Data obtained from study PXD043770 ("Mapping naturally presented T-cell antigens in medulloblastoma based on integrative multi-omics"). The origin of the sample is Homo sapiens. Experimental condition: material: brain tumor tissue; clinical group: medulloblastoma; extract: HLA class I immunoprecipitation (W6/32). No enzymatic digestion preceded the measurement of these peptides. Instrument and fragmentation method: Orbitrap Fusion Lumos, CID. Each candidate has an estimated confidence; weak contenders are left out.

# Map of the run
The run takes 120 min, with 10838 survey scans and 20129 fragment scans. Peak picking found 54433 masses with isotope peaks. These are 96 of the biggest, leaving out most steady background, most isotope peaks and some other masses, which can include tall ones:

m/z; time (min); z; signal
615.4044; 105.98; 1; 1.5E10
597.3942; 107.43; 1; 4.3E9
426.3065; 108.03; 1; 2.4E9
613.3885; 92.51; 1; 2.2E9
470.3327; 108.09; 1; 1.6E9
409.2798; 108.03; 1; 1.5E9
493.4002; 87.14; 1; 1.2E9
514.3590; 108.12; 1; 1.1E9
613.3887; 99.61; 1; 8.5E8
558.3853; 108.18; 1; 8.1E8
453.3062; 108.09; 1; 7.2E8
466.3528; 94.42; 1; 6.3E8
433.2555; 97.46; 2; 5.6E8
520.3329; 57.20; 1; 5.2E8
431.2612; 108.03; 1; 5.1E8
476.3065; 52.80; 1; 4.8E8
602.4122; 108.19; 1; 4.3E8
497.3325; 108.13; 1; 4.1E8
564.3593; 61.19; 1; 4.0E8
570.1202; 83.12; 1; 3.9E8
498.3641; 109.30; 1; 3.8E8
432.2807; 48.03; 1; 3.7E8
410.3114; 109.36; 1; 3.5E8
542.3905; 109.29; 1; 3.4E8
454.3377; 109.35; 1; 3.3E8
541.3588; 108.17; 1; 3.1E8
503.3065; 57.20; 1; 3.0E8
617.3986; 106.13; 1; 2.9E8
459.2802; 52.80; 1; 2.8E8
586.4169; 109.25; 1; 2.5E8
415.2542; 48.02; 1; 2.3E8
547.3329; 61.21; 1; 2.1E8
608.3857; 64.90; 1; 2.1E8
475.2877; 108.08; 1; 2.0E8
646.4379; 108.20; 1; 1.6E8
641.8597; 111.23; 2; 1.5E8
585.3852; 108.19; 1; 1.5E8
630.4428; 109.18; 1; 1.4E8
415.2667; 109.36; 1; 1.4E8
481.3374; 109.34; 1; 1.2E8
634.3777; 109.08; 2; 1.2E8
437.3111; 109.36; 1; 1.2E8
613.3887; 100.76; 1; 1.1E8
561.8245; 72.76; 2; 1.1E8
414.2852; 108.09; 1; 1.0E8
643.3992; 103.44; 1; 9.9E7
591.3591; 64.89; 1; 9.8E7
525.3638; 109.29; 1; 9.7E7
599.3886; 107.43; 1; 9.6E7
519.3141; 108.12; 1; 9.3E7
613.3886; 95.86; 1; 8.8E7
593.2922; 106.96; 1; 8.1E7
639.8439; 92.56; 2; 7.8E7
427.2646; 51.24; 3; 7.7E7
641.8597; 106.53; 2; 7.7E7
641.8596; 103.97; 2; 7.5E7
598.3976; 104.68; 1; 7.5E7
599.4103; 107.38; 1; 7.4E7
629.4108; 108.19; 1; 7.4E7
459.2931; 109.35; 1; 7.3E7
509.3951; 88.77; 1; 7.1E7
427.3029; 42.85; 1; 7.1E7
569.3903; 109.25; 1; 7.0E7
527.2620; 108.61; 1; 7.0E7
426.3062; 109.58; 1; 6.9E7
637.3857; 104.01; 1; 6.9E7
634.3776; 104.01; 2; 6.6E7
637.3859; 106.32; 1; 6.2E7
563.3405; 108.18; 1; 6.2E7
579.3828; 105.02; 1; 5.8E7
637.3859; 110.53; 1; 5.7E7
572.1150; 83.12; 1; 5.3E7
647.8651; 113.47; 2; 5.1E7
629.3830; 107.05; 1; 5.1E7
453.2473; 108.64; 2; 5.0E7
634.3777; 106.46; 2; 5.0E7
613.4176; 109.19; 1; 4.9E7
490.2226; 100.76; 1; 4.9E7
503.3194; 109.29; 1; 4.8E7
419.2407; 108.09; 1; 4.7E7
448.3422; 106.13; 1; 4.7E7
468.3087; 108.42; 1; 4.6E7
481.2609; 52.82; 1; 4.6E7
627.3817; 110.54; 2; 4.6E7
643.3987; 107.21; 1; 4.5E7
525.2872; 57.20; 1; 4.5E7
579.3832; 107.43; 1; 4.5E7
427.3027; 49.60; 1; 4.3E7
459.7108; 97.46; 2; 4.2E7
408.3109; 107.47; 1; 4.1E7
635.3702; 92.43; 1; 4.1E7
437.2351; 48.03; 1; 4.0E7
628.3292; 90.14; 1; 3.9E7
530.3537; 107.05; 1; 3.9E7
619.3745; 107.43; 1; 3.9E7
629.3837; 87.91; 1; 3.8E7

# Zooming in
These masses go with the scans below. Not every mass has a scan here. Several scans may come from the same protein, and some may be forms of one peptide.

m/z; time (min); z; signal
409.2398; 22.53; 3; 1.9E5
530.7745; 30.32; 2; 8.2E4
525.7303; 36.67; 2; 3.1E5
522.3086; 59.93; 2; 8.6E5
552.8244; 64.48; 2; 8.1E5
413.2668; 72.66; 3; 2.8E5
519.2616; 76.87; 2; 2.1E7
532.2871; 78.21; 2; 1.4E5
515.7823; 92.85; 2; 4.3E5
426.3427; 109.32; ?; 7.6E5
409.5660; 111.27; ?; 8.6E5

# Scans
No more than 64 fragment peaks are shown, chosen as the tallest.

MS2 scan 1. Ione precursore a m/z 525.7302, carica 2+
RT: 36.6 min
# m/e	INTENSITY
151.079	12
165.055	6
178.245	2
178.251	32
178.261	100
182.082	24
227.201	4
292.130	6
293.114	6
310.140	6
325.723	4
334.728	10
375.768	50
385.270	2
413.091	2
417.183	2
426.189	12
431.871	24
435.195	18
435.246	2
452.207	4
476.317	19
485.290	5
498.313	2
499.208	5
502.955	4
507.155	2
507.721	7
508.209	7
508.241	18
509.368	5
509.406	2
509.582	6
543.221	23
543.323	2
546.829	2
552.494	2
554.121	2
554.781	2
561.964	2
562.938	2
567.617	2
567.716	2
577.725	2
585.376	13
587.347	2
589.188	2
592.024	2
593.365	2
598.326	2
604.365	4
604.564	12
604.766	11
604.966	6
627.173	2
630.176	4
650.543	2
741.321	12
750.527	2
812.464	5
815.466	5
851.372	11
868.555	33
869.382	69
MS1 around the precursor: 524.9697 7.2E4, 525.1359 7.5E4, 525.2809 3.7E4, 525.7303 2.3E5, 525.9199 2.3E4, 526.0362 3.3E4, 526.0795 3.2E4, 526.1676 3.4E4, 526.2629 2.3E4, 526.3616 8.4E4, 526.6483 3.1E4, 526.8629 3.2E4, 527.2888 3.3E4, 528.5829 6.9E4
Peptide matches:
#1 EHFEPTQY	0.90
Peak assignments:
y1+ +Y: 182.082
y2+ +Q: 310.140
y4+ +PT: 508.241
b4+: 543.221
b6+ +PT: 741.321
b7+ +Q: 869.382
b7++: 435.195
y2-H2O+: 292.130
y2-NH3+: 293.114
y7-H2O++: 452.207
b7-H2O+: 851.372
b7-H2O++: 426.189

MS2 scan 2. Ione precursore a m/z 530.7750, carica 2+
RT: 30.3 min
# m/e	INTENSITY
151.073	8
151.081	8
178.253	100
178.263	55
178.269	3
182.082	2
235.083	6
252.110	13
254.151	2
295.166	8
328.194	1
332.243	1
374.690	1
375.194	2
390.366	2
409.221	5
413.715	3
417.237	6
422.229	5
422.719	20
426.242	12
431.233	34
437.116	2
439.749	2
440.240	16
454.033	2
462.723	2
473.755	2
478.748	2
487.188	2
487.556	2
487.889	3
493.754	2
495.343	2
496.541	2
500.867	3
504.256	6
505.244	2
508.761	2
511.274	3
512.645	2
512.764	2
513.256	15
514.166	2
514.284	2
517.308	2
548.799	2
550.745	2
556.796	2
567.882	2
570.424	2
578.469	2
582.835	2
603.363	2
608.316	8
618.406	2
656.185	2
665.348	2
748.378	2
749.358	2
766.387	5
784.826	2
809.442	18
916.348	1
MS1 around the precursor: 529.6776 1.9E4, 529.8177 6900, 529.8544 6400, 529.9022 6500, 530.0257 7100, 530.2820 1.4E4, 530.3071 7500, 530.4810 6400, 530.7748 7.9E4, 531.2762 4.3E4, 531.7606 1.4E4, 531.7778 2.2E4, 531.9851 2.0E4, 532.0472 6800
Peptide matches:
#1 NHKDIGTLY	0.99
Peak assignments:
y1+ +Y: 182.082
y2+ +L: 295.166
y7+: 809.442
y8++ +H: 473.755
b2+ +NH: 252.110
b5+ +KDI: 608.316
b7+ +GT: 766.387
b8++ +L: 440.240
b2-NH3+: 235.083
b7-H2O+: 748.378
b7-NH3+: 749.358
b7-H2O++: 374.690
b8-H2O++: 431.233

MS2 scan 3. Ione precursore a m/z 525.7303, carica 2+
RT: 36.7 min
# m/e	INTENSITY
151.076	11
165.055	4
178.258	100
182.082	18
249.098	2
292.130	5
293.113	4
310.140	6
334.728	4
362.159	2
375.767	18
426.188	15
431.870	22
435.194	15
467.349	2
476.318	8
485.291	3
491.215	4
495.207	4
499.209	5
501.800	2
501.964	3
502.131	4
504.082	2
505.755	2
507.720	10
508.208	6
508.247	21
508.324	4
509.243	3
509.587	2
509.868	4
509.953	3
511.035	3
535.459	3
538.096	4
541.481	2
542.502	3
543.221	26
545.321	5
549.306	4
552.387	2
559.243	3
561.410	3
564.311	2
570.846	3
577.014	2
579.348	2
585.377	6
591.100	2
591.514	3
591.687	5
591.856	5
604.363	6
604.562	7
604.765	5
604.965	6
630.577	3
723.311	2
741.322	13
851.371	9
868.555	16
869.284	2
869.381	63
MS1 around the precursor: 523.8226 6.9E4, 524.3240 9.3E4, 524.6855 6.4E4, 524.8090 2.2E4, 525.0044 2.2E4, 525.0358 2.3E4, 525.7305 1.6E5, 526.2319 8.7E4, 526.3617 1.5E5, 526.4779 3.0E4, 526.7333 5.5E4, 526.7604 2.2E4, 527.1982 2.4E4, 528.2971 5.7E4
Same precursor as scan 1 and at about the same time. Recurring here: scan 1's b4+, b6+, b7+, b7++, y1+ and y2+.
Peptide matches:
#1 EHFEPTQY	0.90
Peak assignments:
y1+ +Y: 182.082
y2+ +Q: 310.140
b4+: 543.221
b6+ +PT: 741.322
b7+ +Q: 869.381
b7++: 435.194
y2-H2O+: 292.130
y2-NH3+: 293.113
y4-NH3+: 491.215
b2-H2O+: 249.098
b6-H2O+: 723.311
b6-H2O++: 362.159
b7-H2O+: 851.371
b7-H2O++: 426.188

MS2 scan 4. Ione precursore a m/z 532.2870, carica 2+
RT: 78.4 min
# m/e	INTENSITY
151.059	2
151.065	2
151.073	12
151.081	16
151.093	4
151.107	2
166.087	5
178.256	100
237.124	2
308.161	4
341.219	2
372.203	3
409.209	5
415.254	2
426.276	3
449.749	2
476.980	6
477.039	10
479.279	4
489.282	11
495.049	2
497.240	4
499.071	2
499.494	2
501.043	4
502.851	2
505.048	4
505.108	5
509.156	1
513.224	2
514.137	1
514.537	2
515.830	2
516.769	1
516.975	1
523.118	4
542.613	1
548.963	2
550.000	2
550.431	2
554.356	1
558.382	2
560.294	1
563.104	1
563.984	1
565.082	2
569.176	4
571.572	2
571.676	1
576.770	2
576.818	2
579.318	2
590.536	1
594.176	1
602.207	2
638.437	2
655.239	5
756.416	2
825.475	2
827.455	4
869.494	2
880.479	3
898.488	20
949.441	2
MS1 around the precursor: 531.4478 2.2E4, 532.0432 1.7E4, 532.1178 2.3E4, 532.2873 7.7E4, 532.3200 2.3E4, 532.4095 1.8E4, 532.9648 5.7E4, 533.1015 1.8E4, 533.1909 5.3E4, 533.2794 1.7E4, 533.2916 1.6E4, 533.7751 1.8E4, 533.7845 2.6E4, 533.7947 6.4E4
Peptide matches:
#1 EIIETGLAAF	0.90
Peak assignments:
y1+ +F: 166.087
y2+ +A: 237.124
y3+ +A: 308.161
y6+ +TGL: 579.318
b7+: 756.416
b8+ +A: 827.455
b9+ +A: 898.488
b9-H2O+: 880.479

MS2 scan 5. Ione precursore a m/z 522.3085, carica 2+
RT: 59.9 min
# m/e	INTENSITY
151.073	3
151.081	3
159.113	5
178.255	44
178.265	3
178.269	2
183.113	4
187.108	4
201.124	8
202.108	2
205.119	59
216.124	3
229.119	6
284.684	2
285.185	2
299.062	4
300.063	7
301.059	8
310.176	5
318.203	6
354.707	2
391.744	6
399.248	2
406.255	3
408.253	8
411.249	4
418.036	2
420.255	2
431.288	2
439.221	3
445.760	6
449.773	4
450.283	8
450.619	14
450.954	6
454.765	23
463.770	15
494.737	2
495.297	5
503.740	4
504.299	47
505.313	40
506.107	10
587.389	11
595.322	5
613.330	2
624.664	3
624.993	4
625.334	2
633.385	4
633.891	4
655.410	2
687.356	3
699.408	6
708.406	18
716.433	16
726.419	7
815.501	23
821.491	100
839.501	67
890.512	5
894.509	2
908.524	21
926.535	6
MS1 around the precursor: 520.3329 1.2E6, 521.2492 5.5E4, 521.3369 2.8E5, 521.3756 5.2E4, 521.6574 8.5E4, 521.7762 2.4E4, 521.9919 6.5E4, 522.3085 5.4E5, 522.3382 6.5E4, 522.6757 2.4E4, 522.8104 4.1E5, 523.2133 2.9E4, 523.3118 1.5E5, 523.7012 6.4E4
Peptide matches:
#1 EVVERLLSV	0.99
Peak assignments:
y2+ +SV: 205.119
y3+ +L: 318.203
y4+ +L: 431.288
y5+ +R: 587.389
y6+ +E: 716.433
y7+ +V: 815.501
y7++: 408.253
b2+ +EV: 229.119
b5+ +VER: 613.330
b6+ +L: 726.419
b7+ +L: 839.501
b7++: 420.255
b8+ +S: 926.535
b8++: 463.770
y2-H2O+: 187.108
y6-NH3+: 699.408
y7-H2O++: 399.248
b3-H2O+: 310.176
b4-H2O+: 439.221
b5-H2O+: 595.322
b6-H2O+: 708.406
b6-H2O++: 354.707
b7-H2O+: 821.491
b7-H2O++: 411.249
b8-H2O+: 908.524
b8-H2O++: 454.765
a2+: 201.124

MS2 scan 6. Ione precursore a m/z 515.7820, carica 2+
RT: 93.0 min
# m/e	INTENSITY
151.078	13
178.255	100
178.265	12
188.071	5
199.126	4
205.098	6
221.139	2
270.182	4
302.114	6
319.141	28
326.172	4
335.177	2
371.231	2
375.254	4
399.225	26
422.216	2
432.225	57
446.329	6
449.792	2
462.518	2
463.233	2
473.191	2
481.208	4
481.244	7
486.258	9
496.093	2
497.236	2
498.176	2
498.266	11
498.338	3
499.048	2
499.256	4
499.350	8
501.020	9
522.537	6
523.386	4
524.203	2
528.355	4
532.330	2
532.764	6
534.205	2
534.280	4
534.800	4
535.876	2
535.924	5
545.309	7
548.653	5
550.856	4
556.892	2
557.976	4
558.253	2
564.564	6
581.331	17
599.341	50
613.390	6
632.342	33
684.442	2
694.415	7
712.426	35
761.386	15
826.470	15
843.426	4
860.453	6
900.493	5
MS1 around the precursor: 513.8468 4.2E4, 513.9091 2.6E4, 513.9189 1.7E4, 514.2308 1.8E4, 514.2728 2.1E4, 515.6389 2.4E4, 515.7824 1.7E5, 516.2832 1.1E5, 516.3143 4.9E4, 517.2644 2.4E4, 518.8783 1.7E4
Peptide matches:
#1 GIVESILNW	0.99
Peak assignments:
y1+ +W: 205.098
y2+ +N: 319.141
y3+ +L: 432.225
y4+ +I: 545.309
y5+ +S: 632.342
y6+ +E: 761.386
y7+ +V: 860.453
b3+ +GIV: 270.182
b4+ +E: 399.225
b5+ +S: 486.258
b6+ +I: 599.341
b7+ +L: 712.426
b8+ +N: 826.470
y2-NH3+: 302.114
y7-NH3+: 843.426
b6-H2O+: 581.331
b7-H2O+: 694.415
a4+: 371.231

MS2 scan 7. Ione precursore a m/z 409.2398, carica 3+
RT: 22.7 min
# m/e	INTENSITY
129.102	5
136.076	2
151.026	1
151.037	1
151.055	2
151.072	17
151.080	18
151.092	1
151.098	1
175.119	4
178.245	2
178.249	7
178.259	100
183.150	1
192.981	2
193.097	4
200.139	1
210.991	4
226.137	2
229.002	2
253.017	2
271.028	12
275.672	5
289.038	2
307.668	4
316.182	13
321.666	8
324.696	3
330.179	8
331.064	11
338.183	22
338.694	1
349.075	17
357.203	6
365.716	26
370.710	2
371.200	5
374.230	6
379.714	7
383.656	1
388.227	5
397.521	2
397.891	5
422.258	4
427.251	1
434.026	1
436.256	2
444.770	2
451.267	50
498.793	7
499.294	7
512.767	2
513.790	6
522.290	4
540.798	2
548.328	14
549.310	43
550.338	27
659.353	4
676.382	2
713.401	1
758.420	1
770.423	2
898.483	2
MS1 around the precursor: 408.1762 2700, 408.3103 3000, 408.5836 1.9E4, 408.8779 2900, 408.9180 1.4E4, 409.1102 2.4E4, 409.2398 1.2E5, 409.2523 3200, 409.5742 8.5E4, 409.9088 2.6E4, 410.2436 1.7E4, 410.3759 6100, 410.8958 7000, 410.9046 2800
Peptide matches:
#1 KAKQGYVIYR	0.99
Peak assignments:
y1+ +R: 175.119
y2+ +Y: 338.183
y3+ +I: 451.267
y3++: 226.137
y4+ +V: 550.338
y4++: 275.672
y5+ +Y: 713.401
y5++: 357.203
y6+ +G: 770.423
y7+ +Q: 898.483
y8++ +K: 513.790
y9++ +A: 549.310
b2+ +KA: 200.139
b6+: 676.382
b6++: 338.694
b7++ +V: 388.227
b8++ +I: 444.770
y9-NH3++: 540.798
b6-NH3+: 659.353
b6-NH3++: 330.179
b7-NH3+: 758.420
b7-NH3++: 379.714
b8-NH3++: 436.256
Imm-Y: 136.076

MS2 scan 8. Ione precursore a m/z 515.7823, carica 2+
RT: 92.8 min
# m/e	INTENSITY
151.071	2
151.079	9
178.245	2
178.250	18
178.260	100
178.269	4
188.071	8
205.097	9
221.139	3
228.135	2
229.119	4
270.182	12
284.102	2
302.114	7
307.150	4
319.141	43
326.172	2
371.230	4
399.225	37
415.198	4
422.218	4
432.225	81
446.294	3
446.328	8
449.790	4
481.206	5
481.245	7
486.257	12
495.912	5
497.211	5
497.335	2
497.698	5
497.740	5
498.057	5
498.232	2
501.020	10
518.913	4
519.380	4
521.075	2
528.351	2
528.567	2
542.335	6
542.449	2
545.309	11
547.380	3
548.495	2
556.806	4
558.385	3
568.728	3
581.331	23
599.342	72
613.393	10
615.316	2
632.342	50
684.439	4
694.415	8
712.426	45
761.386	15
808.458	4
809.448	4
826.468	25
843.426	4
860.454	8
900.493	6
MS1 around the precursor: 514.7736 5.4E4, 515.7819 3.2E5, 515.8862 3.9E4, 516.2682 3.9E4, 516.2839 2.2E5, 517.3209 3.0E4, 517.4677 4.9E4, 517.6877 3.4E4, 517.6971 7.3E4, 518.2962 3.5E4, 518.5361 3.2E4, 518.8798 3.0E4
Same precursor as scan 6 and at about the same time. Shared peaks include scan 6's b8+, y1+, y2+, y3+, y4+, y5+, y6+ and y7+.
Peptide matches:
#1 GIVESILNW	0.99
Peak assignments:
y1+ +W: 205.097
y2+ +N: 319.141
y3+ +L: 432.225
y4+ +I: 545.309
y5+ +S: 632.342
y6+ +E: 761.386
y7+ +V: 860.454
b3+ +GIV: 270.182
b4+ +E: 399.225
b5+ +S: 486.257
b6+ +I: 599.342
b7+ +L: 712.426
b8+ +N: 826.468
y2-NH3+: 302.114
y3-NH3+: 415.198
y5-NH3+: 615.316
y7-NH3+: 843.426
b6-H2O+: 581.331
b7-H2O+: 694.415
b8-H2O+: 808.458
b8-NH3+: 809.448
a4+: 371.230
internal LN: 228.135
internal VE: 229.119

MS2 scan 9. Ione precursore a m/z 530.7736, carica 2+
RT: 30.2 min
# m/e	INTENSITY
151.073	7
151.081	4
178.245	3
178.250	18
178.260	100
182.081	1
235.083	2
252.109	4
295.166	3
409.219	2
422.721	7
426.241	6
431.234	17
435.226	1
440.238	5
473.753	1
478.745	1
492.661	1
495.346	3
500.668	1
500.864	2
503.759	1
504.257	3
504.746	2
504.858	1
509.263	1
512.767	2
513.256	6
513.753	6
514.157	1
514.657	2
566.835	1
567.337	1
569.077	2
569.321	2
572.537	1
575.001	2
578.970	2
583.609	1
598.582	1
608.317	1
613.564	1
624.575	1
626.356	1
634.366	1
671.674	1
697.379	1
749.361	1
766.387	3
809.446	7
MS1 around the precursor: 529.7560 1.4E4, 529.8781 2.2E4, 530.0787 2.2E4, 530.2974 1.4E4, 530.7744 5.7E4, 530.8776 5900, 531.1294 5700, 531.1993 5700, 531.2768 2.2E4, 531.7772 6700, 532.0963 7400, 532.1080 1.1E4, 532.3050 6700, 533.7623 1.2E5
The same precursor as scan 2 and at about the same time. Recurring here: scan 2's b2+, b5+, b7+, b8++, y1+, y2+, y7+ and y8++.
Peptide matches:
#1 NHKDIGTLY	0.99
Peak assignments:
y1+ +Y: 182.081
y2+ +L: 295.166
y7+: 809.446
y8++ +H: 473.753
b2+ +NH: 252.109
b5+ +KDI: 608.317
b7+ +GT: 766.387
b8++ +L: 440.238
y4-H2O+: 435.226
b2-NH3+: 235.083
b7-NH3+: 749.361
b8-H2O++: 431.234

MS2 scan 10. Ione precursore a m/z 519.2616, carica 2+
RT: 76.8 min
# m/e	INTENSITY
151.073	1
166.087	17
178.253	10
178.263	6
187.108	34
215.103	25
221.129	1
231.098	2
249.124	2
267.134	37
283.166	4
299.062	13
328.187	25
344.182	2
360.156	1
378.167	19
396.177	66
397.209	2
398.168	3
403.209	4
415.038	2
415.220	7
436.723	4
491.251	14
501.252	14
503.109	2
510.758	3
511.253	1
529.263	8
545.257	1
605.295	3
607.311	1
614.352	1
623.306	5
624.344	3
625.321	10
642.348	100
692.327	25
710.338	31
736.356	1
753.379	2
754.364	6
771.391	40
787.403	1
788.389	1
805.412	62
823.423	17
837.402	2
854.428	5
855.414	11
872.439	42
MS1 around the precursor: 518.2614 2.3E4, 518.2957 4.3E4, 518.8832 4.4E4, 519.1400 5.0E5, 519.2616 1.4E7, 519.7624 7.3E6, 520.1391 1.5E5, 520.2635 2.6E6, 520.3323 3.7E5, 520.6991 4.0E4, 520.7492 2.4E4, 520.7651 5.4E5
Peptide matches:
#1 DVISNIETF	0.99
Peak assignments:
y1+ +F: 166.087
y2+ +T: 267.134
y3+ +E: 396.177
y5+ +NI: 623.306
y6+ +S: 710.338
y7+ +I: 823.423
b2+ +DV: 215.103
b3+ +I: 328.187
b4+ +S: 415.220
b5+ +N: 529.263
b6+ +I: 642.348
b7+ +E: 771.391
b8+ +T: 872.439
y2-H2O+: 249.124
y3-H2O+: 378.167
y4-H2O+: 491.251
y5-H2O+: 605.295
y6-H2O+: 692.327
y7-H2O+: 805.412
b4-H2O+: 397.209
b5-H2O+: 511.253
b6-NH3+: 625.321
b7-H2O+: 753.379
b7-NH3+: 754.364
b8-H2O+: 854.428
b8-NH3+: 855.414
a2+: 187.108
a6+: 614.352
internal ET: 231.098
internal IET: 344.182

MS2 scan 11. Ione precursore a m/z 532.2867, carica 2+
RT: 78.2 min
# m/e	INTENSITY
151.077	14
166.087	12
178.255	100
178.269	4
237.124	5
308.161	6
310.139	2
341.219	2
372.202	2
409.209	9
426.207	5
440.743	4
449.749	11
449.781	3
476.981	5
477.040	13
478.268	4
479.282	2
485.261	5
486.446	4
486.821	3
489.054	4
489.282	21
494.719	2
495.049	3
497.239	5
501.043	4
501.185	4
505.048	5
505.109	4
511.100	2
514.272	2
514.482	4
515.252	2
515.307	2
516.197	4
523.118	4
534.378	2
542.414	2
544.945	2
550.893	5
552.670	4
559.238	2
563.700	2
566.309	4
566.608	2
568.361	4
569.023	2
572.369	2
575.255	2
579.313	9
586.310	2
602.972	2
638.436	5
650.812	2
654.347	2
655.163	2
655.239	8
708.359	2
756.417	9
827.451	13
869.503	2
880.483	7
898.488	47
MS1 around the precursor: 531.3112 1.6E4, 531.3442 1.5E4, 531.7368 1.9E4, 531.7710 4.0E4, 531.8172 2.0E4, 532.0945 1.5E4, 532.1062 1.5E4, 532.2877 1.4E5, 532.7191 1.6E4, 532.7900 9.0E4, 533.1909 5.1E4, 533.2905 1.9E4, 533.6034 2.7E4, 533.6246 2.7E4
The same precursor as scan 4 and at about the same time. Shared peaks include that scan's b7+, b8+, b9+, y1+, y2+, y3+ and y6+.
Peptide matches:
#1 EIIETGLAAF	0.99
Peak assignments:
y1+ +F: 166.087
y2+ +A: 237.124
y3+ +A: 308.161
y5+ +GL: 478.268
y6+ +T: 579.313
y7+ +E: 708.359
b4+: 485.261
b5+ +T: 586.310
b7+ +GL: 756.417
b8+ +A: 827.451
b9+ +A: 898.488
b9-H2O+: 880.483

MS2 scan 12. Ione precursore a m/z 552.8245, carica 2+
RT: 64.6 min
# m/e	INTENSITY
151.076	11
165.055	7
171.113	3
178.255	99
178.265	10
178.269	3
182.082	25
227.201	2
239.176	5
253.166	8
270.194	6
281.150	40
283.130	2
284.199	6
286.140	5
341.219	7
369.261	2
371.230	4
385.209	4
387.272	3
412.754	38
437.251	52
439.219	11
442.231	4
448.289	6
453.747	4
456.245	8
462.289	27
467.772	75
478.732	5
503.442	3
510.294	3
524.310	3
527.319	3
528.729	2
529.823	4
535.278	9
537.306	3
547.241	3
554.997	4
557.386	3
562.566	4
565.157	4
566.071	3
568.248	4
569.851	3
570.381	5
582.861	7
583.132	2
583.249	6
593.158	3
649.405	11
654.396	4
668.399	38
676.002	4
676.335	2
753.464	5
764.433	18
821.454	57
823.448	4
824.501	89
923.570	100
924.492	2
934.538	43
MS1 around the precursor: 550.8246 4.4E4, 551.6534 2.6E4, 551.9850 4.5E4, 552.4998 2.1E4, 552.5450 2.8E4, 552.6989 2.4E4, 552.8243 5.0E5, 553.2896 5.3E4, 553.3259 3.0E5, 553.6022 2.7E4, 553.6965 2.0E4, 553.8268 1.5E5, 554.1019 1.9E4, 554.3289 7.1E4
Peptide matches:
#1 AVIGDVIRVY	0.99
Peak assignments:
y1+ +Y: 182.082
y2+ +V: 281.150
y3+ +R: 437.251
y5+ +VI: 649.405
y6+ +D: 764.433
y7+ +G: 821.454
y8+ +I: 934.538
y8++: 467.772
b2+ +AV: 171.113
b3+ +I: 284.199
b4+ +G: 341.219
b5+ +D: 456.245
b7+ +VI: 668.399
b8+ +R: 824.501
b8++: 412.754
b9+ +V: 923.570
b9++: 462.289
b6-H2O+: 537.306
internal IR: 270.194
internal IGD: 286.140
internal VIR: 369.261
internal VIGD: 385.209

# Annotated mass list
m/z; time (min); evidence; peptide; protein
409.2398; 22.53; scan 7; KAKQGYVIYR; RPL15
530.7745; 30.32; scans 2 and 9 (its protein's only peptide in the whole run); NHKDIGTLY; MT-CO1 (rests on one peptide)
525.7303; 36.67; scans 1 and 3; EHFEPTQY; DGKD
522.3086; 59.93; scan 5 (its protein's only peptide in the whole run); EVVERLLSV; INF2 (rests on one peptide)
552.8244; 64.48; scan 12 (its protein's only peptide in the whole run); AVIGDVIRVY; DDX21 (rests on one peptide)
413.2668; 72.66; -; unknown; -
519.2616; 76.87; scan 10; DVISNIETF; SOX9
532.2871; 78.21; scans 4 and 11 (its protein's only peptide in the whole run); EIIETGLAAF; NCAPD3 (rests on one peptide)
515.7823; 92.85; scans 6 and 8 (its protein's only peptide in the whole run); GIVESILNW; TOP2B (or a close relative) (rests on one peptide)
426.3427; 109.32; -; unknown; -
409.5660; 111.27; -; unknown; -